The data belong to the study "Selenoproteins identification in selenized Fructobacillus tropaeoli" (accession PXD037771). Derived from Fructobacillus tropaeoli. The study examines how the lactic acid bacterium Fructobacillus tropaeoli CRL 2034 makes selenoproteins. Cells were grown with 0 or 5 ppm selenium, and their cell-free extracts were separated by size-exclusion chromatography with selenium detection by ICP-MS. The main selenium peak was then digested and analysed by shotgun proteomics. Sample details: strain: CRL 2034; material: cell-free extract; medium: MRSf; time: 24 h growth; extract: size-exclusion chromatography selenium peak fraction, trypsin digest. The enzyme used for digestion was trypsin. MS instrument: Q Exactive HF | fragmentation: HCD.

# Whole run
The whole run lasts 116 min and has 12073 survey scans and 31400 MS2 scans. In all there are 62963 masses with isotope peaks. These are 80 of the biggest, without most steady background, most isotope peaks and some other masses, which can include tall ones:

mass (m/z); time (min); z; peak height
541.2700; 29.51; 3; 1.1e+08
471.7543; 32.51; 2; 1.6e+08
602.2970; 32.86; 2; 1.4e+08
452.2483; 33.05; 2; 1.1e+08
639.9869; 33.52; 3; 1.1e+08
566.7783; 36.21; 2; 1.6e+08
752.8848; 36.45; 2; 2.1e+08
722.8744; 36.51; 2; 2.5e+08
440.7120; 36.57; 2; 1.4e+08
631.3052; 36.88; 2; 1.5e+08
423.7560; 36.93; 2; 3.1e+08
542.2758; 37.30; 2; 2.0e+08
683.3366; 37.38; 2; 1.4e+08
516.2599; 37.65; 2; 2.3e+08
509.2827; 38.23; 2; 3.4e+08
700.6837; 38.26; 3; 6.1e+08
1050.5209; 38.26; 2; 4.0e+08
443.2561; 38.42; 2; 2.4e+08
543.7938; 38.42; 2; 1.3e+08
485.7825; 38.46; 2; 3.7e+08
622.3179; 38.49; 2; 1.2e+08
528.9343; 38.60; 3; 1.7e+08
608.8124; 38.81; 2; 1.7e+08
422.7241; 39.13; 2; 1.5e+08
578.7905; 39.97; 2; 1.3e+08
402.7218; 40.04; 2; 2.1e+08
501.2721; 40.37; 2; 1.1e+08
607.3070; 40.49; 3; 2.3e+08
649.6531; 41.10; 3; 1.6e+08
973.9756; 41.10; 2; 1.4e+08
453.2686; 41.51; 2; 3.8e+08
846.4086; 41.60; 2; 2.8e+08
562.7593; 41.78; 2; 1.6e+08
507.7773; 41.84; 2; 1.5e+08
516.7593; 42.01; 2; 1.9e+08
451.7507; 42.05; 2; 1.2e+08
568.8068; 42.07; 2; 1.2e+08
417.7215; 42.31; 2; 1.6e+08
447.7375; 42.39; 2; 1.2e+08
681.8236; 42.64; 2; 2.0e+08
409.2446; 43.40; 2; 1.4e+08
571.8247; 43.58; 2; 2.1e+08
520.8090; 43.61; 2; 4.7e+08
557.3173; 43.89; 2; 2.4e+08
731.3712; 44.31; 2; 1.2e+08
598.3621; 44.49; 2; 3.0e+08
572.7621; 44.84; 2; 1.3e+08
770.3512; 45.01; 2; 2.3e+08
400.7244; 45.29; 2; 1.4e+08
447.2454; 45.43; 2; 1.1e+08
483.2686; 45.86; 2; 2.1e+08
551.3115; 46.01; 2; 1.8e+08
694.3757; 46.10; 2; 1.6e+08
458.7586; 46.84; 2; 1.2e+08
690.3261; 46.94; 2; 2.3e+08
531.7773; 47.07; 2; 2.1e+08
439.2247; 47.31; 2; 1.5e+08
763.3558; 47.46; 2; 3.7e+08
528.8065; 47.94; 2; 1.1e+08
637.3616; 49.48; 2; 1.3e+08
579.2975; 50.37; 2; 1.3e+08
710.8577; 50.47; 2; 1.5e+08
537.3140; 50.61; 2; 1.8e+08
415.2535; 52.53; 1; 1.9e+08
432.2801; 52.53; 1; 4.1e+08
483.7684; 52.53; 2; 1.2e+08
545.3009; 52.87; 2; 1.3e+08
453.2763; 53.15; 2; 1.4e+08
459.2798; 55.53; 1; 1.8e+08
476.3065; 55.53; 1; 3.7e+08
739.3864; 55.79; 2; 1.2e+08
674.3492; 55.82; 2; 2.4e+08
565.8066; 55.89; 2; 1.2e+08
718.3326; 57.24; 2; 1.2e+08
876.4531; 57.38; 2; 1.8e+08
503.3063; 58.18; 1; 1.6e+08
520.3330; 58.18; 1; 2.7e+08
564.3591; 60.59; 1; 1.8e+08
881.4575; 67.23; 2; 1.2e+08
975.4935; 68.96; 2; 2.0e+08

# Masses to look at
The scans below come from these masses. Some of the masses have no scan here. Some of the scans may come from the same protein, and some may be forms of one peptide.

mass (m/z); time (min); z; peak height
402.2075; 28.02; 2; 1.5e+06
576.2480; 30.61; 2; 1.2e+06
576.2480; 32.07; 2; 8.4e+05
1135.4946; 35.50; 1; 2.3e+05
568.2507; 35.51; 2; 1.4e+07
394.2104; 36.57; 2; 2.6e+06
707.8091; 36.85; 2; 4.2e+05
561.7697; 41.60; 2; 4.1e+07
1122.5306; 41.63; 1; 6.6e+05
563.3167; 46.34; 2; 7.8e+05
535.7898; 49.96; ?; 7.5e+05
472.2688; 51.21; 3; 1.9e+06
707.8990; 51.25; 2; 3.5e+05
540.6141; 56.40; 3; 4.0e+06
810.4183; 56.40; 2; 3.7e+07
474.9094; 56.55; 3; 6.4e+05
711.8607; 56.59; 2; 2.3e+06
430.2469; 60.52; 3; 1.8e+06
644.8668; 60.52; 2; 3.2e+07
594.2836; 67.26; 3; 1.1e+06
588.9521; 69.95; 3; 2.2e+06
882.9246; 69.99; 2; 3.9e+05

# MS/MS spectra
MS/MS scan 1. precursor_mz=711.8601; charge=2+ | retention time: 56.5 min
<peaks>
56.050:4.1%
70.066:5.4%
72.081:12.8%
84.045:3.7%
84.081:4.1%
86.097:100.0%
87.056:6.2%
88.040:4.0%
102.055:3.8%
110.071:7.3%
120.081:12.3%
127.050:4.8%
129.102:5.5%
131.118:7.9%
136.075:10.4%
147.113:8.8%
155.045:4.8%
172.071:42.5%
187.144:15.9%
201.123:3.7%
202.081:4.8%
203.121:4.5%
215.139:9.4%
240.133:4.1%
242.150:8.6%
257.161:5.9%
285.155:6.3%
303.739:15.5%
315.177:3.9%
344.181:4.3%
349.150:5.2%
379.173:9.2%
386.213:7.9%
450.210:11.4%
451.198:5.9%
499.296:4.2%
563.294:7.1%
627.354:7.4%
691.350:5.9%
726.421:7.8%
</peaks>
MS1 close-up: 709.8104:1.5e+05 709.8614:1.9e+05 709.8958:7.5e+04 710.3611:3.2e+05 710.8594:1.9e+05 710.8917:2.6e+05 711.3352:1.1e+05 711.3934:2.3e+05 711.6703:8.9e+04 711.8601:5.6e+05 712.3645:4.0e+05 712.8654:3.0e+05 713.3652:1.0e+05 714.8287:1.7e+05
Best match: GNISNFVQLAGM(ox)R (confident)
Source protein: DNA-directed RNA polymerase subunit beta' (rpoC, A0A3F3H2A3)
What each peak is: imm V (72.08), imm Q-NH3 (84.05), imm L/I (86.10), imm N (87.06), imm F (120.08), b(2)-NH3 (155.05), b(2) (172.07), int IS (201.12), int SN (202.08), int QL (242.15), a(3) (257.16), b(3) (285.16), y(3)-CH4SO (315.18), int SNF (349.15), y(3) (379.17), y(4)-CH4SO (386.21), y(4) (450.21), y(5)-CH4SO (499.30), y(5) (563.29), y(6)-CH4SO (627.35), y(6) (691.35), y(7)-CH4SO (726.42)

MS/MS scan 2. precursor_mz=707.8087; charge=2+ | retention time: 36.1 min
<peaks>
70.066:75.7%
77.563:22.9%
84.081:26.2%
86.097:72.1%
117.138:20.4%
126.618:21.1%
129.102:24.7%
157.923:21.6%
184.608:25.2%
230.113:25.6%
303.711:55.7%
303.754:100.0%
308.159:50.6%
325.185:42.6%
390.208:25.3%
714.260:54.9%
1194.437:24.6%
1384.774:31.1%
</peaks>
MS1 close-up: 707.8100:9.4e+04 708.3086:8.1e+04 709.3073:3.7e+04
Best match: NPIYM(ox)M(ox)QDSGAR (tentative)
Source protein: DNA-directed RNA polymerase subunit beta' (rpoC, A0A3F3H2A3), if the peptide is right
What each peak is: imm P (70.07), imm L/I (86.10), b(3)-NH3 (308.16), b(3) (325.19), y(4) (390.21)

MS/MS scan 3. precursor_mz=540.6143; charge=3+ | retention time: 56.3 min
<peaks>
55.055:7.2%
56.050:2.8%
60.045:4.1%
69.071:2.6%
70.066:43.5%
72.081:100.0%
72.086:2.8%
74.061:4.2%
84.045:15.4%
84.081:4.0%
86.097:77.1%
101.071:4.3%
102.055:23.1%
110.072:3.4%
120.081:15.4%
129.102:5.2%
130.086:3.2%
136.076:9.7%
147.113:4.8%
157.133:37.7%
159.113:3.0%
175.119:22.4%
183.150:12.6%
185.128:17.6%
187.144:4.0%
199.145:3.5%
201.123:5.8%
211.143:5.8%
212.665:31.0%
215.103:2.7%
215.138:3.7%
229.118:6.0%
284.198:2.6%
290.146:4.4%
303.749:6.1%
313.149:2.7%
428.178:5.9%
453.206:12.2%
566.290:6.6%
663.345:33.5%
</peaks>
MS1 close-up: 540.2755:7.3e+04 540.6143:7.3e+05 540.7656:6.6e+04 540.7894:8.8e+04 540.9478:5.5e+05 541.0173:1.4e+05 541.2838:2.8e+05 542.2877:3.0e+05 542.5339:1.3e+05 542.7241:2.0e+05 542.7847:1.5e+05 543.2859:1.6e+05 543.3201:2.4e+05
Best match: AIVDGSSVVEPLYDR (confident)
Source protein: DNA-directed RNA polymerase subunit beta' (rpoC, A0A3F3H2A3)
What each peak is: imm S (60.05), imm P (70.07), imm V (72.08), imm E-H2O (84.05), imm L/I (86.10), imm E (102.06), imm Y (136.08), a(2) (157.13), y(1) (175.12), int PL-CO (183.15), b(2) (185.13), int VV (199.15), int VE-CO (201.12), int PL (211.14), int VD (215.10), int VE (229.12), b(3) (284.20), y(2) (290.15), y(3) (453.21), y(4) (566.29), y(5) (663.35)

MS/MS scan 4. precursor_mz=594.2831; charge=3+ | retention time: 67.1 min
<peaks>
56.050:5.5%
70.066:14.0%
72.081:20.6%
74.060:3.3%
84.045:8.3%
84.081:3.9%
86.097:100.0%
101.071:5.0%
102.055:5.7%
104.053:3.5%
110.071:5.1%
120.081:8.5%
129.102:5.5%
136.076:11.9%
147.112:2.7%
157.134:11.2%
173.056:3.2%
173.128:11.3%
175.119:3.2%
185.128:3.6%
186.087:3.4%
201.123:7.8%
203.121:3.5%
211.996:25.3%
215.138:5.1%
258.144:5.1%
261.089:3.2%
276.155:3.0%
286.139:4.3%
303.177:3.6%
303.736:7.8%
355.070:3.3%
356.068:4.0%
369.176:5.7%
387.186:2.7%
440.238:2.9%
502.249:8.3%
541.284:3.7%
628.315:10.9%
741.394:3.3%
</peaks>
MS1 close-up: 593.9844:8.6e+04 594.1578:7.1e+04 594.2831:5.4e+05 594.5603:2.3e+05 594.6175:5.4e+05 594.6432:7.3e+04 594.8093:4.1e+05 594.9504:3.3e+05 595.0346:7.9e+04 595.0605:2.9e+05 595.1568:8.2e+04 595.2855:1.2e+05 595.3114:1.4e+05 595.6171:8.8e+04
Best match: DGLTVMEM(ox)FISTHGAR (tentative); alternatively DGLTVM(ox)EMFISTHGAR (tentative)
Source protein: DNA-directed RNA polymerase subunit beta' (rpoC, A0A3F3H2A3)
What each peak is under the best match: imm V (72.08), imm T (74.06), imm E-H2O (84.05), imm L/I (86.10), imm E (102.06), imm M (104.05), imm H (110.07), imm F (120.08), b(2) (173.06), int TV-CO (173.13), y(1) (175.12), int TV (201.12), int LT (215.14), a(3) (258.14), int ME (261.09), b(3) (286.14), y(3) (303.18), b(4)-H2O (369.18), b(4) (387.19), y(4) (440.24), y(5) (541.28), y(6) (628.32), y(7) (741.39)

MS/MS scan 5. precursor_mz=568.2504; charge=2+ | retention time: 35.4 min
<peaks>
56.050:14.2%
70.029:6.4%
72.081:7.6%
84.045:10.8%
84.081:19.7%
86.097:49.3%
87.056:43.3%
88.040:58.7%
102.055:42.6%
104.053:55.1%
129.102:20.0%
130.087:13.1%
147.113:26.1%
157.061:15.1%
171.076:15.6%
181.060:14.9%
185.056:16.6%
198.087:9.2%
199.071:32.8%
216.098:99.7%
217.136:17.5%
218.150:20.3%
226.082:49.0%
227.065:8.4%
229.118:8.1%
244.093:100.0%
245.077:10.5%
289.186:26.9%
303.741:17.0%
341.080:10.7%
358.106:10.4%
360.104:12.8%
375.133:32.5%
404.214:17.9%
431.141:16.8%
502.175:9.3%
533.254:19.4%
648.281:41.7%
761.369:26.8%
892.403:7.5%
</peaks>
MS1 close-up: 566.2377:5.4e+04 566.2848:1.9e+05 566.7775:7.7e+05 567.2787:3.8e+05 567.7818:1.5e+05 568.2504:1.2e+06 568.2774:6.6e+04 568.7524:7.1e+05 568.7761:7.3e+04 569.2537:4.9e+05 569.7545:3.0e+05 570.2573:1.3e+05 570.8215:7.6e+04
Best match: NEMIDEDAAK (confident)
Source protein: DNA-directed RNA polymerase subunit beta' (rpoC, A0A3F3H2A3)
What each peak is: imm E-H2O (84.05), imm K-NH3 (84.08), imm L/I (86.10), a(1) (87.06), imm D (88.04), imm E (102.06), imm M (104.05), y(1)-H2O (129.10), y(1)-NH3 (130.09), y(1) (147.11), a(2) (216.10), y(2) (218.15), b(2)-H2O (226.08), b(2)-NH3 (227.07), int ID (229.12), b(2) (244.09), int DE (245.08), y(3) (289.19), b(3)-NH3 (358.11), int DED (360.10), b(3) (375.13), y(4) (404.21), int DEDA (431.14), y(5) (533.25), y(6) (648.28), y(7) (761.37), y(8) (892.40)

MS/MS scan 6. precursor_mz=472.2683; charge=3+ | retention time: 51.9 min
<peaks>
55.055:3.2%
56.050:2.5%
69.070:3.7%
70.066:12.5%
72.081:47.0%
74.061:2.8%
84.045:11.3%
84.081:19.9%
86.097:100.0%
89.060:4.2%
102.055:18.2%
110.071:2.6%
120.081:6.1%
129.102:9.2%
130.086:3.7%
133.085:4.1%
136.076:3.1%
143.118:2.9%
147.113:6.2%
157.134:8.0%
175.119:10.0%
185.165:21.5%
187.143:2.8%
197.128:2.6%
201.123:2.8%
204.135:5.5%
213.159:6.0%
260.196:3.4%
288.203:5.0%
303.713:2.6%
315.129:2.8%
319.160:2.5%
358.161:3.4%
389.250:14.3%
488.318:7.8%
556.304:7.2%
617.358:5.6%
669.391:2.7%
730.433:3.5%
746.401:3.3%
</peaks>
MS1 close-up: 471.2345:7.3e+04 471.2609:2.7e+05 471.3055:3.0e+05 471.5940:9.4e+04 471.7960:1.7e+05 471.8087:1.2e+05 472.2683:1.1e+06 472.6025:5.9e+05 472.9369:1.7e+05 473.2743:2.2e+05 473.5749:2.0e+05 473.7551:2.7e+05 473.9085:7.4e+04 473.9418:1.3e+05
Best match: KIDAAGIEEVTIR (confident)
Source protein: DNA-directed RNA polymerase subunit beta' (rpoC, A0A3F3H2A3)
What each peak is: imm V (72.08), imm T (74.06), imm E-H2O (84.05), imm K-NH3 (84.08), imm L/I (86.10), imm E (102.06), y(1) (175.12), int VT (201.12), y(2) (288.20), int DAAG (315.13), int EEV (358.16), y(3) (389.25), y(4) (488.32), b(6) (556.30), y(5) (617.36), b(7) (669.39), y(6) (746.40)

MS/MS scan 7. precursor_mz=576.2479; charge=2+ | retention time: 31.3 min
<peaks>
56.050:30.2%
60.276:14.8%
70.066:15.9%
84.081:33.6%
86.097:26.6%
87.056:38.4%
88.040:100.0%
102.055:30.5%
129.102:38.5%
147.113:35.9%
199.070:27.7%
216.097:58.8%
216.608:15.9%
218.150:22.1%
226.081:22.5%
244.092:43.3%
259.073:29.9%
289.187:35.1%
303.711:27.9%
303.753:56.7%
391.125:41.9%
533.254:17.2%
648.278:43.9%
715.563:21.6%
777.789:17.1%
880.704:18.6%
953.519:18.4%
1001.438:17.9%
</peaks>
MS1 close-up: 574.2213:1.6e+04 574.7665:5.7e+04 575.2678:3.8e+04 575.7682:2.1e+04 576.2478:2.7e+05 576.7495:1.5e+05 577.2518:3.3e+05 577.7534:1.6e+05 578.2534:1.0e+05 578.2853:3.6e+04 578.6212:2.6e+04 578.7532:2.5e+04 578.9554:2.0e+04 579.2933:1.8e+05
Against scan 5, the neutral mass is about 15.99 Da heavier. Shared peaks include scan 5's b(2), y(1), y(2), y(3), y(5) and y(6). Moved by the same mass: that scan's b(3) to 391.13.
Best match: NEM(ox)IDEDAAK (confident)
Source protein: DNA-directed RNA polymerase subunit beta' (rpoC, A0A3F3H2A3)
What each peak is: imm K-NH3 (84.08), imm L/I (86.10), a(1) (87.06), imm D (88.04), imm E (102.06), y(1)-H2O (129.10), y(1) (147.11), a(2) (216.10), y(2) (218.15), b(2)-H2O (226.08), b(2) (244.09), y(3) (289.19), b(3) (391.13), y(5) (533.25), y(6) (648.28)

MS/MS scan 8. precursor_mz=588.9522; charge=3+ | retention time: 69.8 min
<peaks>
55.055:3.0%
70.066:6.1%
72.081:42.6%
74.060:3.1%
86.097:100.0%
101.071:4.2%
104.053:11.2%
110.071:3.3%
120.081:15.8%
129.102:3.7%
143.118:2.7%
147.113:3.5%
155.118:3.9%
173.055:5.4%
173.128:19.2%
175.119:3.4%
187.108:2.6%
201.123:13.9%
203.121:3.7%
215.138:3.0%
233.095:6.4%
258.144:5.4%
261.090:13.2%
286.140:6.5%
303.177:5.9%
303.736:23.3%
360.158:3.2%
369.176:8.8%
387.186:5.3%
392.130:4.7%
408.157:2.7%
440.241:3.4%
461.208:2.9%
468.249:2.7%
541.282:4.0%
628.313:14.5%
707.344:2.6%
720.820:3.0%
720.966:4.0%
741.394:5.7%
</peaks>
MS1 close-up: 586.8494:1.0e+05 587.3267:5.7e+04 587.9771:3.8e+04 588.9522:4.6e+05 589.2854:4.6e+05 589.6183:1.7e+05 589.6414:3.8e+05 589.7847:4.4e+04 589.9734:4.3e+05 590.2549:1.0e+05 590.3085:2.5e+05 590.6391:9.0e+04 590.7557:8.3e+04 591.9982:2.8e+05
Best match: DGLTVMEMFISTHGAR (confident)
Source protein: DNA-directed RNA polymerase subunit beta' (rpoC, A0A3F3H2A3)
What each peak is: imm V (72.08), imm T (74.06), imm L/I (86.10), imm M (104.05), imm H (110.07), imm F (120.08), b(2) (173.06), int TV-CO (173.13), y(1) (175.12), int TV (201.12), int LT (215.14), int ME-CO (233.10), a(3) (258.14), int ME (261.09), b(3) (286.14), y(3) (303.18), int VME (360.16), b(4)-H2O (369.18), b(4) (387.19), int MEM (392.13), int EMF (408.16), y(4) (440.24), int TVME (461.21), b(5)-H2O (468.25), y(5) (541.28), y(6) (628.31), y(7) (741.39)

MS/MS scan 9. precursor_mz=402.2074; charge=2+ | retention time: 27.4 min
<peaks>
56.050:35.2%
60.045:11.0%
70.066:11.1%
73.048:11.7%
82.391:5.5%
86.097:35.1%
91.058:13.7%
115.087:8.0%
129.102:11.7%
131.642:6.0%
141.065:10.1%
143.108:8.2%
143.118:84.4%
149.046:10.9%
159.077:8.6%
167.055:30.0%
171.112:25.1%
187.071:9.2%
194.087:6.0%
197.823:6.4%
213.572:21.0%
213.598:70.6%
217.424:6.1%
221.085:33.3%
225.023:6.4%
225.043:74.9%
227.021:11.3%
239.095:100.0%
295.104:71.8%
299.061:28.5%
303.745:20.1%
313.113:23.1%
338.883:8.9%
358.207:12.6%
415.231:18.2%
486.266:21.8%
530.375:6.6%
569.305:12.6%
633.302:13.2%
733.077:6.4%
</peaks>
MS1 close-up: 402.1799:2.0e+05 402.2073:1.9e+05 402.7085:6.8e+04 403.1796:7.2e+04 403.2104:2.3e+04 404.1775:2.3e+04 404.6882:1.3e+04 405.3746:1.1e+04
Best match: GLM(ox)AGPGGK (confident)
Source protein: DNA-directed RNA polymerase subunit beta' (rpoC, A0A3F3H2A3)
What each peak is: imm P (70.07), imm L/I (86.10), y(1)-H2O (129.10), a(2) (143.12), b(2) (171.11), y(4) (358.21), y(5) (415.23), y(6) (486.27), y(7)-CH4SO (569.31), y(7) (633.30)

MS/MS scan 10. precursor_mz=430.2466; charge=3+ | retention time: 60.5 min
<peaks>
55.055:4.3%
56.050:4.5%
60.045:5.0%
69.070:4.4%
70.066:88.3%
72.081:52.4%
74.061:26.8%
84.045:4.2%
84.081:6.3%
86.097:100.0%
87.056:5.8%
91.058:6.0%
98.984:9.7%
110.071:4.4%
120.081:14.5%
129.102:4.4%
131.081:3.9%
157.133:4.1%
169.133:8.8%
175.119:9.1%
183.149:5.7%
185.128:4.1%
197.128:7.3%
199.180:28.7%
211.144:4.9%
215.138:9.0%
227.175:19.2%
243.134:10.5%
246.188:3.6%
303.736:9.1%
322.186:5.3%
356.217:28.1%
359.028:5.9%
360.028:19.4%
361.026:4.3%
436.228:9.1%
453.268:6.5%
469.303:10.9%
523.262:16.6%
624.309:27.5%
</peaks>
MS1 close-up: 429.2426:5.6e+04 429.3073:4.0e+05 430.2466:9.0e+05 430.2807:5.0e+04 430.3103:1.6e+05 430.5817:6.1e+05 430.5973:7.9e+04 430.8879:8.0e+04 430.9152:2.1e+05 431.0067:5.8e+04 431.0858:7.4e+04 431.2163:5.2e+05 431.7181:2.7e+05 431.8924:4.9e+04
Best match: IIELPVTSNFR (confident)
Source protein: DNA-directed RNA polymerase subunit beta' (rpoC, A0A3F3H2A3)
What each peak is: imm S (60.05), imm P (70.07), imm V (72.08), imm T (74.06), imm E-H2O (84.05), imm L/I (86.10), imm N (87.06), imm F (120.08), int PV-CO (169.13), y(1) (175.12), int LP-CO (183.15), int PV (197.13), a(2) (199.18), int LP (211.14), int IE-CO (215.14), b(2) (227.18), int IE (243.13), y(2) (322.19), b(3) (356.22), y(3) (436.23), int IELP (453.27), b(4) (469.30), y(4) (523.26), y(5) (624.31)

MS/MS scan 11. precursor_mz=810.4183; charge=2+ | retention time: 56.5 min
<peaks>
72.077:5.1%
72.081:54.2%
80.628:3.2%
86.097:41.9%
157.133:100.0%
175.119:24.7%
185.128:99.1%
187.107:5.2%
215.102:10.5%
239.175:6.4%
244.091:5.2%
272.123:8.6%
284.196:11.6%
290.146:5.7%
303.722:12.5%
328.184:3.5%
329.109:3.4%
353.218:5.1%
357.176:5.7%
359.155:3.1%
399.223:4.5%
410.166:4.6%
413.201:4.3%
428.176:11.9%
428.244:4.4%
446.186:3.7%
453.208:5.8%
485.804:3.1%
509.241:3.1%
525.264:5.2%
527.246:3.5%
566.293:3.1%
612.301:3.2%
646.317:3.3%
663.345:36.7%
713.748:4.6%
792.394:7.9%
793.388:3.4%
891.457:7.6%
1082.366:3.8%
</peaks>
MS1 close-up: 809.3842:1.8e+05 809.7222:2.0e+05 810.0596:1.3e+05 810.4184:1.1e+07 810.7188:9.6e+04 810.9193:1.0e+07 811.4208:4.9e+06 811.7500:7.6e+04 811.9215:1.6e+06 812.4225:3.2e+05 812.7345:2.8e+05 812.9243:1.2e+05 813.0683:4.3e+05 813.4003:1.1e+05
Same neutral mass as scan 3, at another charge and at about the same time. Recurring here: scan 3's b(2), b(3), y(1), y(2), y(3), y(4) and y(5).
Best match: AIVDGSSVVEPLYDR (confident)
Source protein: DNA-directed RNA polymerase subunit beta' (rpoC, A0A3F3H2A3)
What each peak is: imm V (72.08), imm L/I (86.10), a(2) (157.13), y(1) (175.12), b(2) (185.13), int SV (187.11), int VD (215.10), int VDG (272.12), b(3) (284.20), y(2) (290.15), int IVD (328.18), int VDGS (359.16), b(4) (399.22), y(3) (453.21), b(6)-H2O (525.26), y(4) (566.29), b(7)-H2O (612.30), y(5)-NH3 (646.32), y(5) (663.35), y(6) (792.39), y(7) (891.46)

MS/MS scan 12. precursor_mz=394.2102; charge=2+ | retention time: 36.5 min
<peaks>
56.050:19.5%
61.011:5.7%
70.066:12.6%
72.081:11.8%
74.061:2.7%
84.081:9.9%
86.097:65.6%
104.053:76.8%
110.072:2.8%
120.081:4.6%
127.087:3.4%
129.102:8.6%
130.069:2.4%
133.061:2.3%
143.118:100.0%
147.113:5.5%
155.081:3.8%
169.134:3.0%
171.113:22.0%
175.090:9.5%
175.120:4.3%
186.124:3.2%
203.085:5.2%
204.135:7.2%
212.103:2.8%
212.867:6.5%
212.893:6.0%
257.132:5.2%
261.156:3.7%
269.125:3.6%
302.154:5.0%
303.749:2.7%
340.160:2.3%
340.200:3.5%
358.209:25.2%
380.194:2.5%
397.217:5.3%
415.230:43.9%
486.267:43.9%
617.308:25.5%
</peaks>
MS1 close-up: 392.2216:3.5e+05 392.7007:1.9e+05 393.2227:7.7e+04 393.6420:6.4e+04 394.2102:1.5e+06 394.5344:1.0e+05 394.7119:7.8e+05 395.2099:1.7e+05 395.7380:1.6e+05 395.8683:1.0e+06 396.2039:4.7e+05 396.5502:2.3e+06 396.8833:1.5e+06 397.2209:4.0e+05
Compared with scan 9, this peptide measures about 15.99 Da lighter. The peaks in common include that scan's b(2), y(4), y(5) and y(6). Moved by the same mass: scan 9's y(7) to 617.31.
Best match: GLMAGPGGK (confident)
Source protein: DNA-directed RNA polymerase subunit beta' (rpoC, A0A3F3H2A3)
What each peak is: imm P (70.07), imm K-NH3 (84.08), imm L/I (86.10), imm M (104.05), int GP-CO (127.09), y(1)-H2O (129.10), a(2) (143.12), y(1) (147.11), int GP (155.08), b(2) (171.11), int MA-CO (175.09), y(2)-H2O (186.12), int MA (203.09), y(2) (204.14), int GPG (212.10), y(3) (261.16), int GPGG (269.13), b(3) (302.15), y(4)-H2O (340.20), y(4) (358.21), y(5) (415.23), y(6) (486.27), y(7) (617.31)

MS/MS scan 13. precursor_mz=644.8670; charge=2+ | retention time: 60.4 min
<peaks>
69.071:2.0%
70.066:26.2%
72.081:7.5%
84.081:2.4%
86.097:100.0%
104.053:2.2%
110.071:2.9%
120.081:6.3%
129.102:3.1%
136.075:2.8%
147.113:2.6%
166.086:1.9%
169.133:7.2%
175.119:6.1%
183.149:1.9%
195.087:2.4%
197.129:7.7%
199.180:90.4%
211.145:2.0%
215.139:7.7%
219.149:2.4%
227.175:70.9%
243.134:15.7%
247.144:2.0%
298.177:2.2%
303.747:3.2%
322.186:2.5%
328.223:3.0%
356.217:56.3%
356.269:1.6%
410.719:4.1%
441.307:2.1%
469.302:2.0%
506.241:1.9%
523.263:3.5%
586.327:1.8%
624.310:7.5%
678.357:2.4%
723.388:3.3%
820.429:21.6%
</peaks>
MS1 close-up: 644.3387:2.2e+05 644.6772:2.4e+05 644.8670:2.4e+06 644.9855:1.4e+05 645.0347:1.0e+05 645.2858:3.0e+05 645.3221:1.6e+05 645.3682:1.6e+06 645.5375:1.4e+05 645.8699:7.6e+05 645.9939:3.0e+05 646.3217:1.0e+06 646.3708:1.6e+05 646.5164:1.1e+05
The same neutral mass as scan 10, in a different charge state and at about the same time. Shared peaks include that scan's b(2), b(3), b(4), y(1), y(2), y(4) and y(5).
Best match: IIELPVTSNFR (confident)
Source protein: DNA-directed RNA polymerase subunit beta' (rpoC, A0A3F3H2A3)
What each peak is: imm P (70.07), imm V (72.08), imm L/I (86.10), imm F (120.08), int PV-CO (169.13), y(1) (175.12), int LP-CO (183.15), int PV (197.13), a(2) (199.18), int LP (211.15), int IE-CO (215.14), b(2) (227.18), int IE (243.13), int PVT (298.18), y(2) (322.19), a(3) (328.22), b(3) (356.22), y(7)²⁺ (410.72), a(4) (441.31), b(4) (469.30), y(4)-NH3 (506.24), y(4) (523.26), y(5) (624.31), y(7) (820.43)

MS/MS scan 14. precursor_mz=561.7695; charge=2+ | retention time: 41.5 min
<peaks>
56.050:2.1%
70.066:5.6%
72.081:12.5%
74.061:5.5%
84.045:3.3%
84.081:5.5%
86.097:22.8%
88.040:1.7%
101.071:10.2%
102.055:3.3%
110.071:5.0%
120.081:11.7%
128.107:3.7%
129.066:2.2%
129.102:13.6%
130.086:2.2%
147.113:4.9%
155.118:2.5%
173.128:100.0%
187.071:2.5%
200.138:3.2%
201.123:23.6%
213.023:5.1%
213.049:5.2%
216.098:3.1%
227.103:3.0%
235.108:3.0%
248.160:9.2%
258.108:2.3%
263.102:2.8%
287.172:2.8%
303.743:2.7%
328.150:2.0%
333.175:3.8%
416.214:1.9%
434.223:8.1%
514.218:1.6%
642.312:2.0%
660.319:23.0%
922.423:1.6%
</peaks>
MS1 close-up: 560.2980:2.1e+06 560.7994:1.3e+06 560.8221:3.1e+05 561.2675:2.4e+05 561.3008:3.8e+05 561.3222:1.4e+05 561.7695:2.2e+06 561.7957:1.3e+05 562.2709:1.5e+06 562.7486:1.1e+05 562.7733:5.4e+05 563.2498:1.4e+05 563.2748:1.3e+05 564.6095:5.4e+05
Best match: TVFDPETGEK (confident)
Source protein: DNA-directed RNA polymerase subunit beta' (rpoC, A0A3F3H2A3)
What each peak is: imm P (70.07), imm V (72.08), a(1) (74.06), imm E-H2O (84.05), imm K-NH3 (84.08), imm D (88.04), imm E (102.06), imm F (120.08), y(1)-H2O (129.10), y(1)-NH3 (130.09), y(1) (147.11), a(2) (173.13), int GE (187.07), b(2) (201.12), int PE (227.10), int FD-CO (235.11), int FD (263.10), int PET (328.15), y(3) (333.18), y(4)-H2O (416.21), y(4) (434.22), y(6)-H2O (642.31), y(6) (660.32)

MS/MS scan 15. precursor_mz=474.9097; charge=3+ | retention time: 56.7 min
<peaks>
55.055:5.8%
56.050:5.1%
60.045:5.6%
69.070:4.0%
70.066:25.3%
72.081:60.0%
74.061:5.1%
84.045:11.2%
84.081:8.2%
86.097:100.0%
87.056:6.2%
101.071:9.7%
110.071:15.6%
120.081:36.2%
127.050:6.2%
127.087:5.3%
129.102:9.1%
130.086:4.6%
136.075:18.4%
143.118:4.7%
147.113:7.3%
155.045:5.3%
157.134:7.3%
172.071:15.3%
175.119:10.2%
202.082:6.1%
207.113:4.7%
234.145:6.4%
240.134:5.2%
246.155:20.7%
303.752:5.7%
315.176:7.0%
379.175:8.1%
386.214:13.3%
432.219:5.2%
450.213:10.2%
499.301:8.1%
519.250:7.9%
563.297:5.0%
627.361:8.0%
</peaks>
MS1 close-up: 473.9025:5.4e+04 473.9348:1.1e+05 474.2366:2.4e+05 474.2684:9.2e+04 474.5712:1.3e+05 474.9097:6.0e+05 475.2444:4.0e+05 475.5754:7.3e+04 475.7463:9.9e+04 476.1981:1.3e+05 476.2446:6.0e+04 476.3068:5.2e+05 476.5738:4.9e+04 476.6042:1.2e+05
The same neutral mass as scan 1, in a different charge state and at about the same time. Recurring here: that scan's b(2), y(3), y(4) and y(5).
Best match: GNISNFVQLAGM(ox)R (fairly confident)
Source protein: DNA-directed RNA polymerase subunit beta' (rpoC, A0A3F3H2A3)
What each peak is: imm S (60.05), imm V (72.08), imm Q-NH3 (84.05), imm L/I (86.10), imm N (87.06), imm Q (101.07), imm F (120.08), b(2)-NH3 (155.05), b(2) (172.07), y(1) (175.12), int SN (202.08), y(3)-CH4SO (315.18), y(3) (379.18), y(4)-CH4SO (386.21), y(4) (450.21), y(5)-CH4SO (499.30), y(5) (563.30)

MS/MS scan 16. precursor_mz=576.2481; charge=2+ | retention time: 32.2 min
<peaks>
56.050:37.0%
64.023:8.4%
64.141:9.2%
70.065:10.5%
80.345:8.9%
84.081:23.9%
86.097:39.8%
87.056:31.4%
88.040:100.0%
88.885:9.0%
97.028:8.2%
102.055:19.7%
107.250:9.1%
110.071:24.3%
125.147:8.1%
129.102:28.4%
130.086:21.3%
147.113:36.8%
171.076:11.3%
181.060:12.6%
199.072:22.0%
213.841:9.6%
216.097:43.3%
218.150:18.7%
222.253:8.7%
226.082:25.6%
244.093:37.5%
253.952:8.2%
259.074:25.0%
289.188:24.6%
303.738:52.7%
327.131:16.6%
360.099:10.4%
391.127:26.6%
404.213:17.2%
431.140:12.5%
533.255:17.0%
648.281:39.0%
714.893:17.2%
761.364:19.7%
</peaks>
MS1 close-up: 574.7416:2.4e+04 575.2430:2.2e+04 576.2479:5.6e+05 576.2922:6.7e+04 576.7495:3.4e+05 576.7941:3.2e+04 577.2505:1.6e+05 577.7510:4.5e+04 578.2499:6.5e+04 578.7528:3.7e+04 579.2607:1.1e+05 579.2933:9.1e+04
Same precursor as scan 7. Shared peaks include scan 7's b(2), b(3), y(1), y(2), y(3), y(5) and y(6).
Best match: NEM(ox)IDEDAAK (confident)
Source protein: DNA-directed RNA polymerase subunit beta' (rpoC, A0A3F3H2A3)
What each peak is: imm K-NH3 (84.08), imm L/I (86.10), a(1) (87.06), imm D (88.04), imm E (102.06), y(1)-H2O (129.10), y(1)-NH3 (130.09), y(1) (147.11), a(2) (216.10), y(2) (218.15), b(2)-H2O (226.08), b(2) (244.09), y(3) (289.19), b(3)-CH4SO (327.13), b(3) (391.13), y(4) (404.21), int DEDA (431.14), y(5) (533.26), y(6) (648.28), y(7) (761.36)

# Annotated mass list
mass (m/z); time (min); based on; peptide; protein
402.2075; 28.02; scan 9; GLM(ox)AGPGGK; rpoC
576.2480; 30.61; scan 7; NEM(ox)IDEDAAK; rpoC
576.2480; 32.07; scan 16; NEM(ox)IDEDAAK; rpoC
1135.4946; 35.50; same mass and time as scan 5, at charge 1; NEMIDEDAAK; rpoC
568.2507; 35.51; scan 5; NEMIDEDAAK; rpoC
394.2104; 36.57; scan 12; GLMAGPGGK; rpoC
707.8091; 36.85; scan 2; NPIYM(ox)M(ox)QDSGAR (uncertain); rpoC, if the peptide is right
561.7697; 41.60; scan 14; TVFDPETGEK; rpoC
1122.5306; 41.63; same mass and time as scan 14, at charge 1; TVFDPETGEK; rpoC
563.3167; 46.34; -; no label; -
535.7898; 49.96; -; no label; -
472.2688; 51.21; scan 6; KIDAAGIEEVTIR; rpoC
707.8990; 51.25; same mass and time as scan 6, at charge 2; KIDAAGIEEVTIR; rpoC
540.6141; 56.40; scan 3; AIVDGSSVVEPLYDR; rpoC
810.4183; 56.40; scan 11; AIVDGSSVVEPLYDR; rpoC
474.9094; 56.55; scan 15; GNISNFVQLAGM(ox)R; rpoC
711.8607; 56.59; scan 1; GNISNFVQLAGM(ox)R; rpoC
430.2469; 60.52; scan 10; IIELPVTSNFR; rpoC
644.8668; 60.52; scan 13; IIELPVTSNFR; rpoC
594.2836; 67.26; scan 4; DGLTVMEM(ox)FISTHGAR (site uncertain); rpoC
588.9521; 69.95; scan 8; DGLTVMEMFISTHGAR; rpoC
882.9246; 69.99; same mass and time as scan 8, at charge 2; DGLTVMEMFISTHGAR; rpoC

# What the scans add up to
- Scans 1, 3, 4, 5, 6, 7, 8, 9, 10, 11, 12, 13, 14, 15 and 16: 8 peptides of DNA-directed RNA polymerase subunit beta' (rpoC, A0A3F3H2A3). These scans cover residues 737-785, 829-843, 852-861 and 866-888 of its 1217 residues. Scan 2 may belong here too.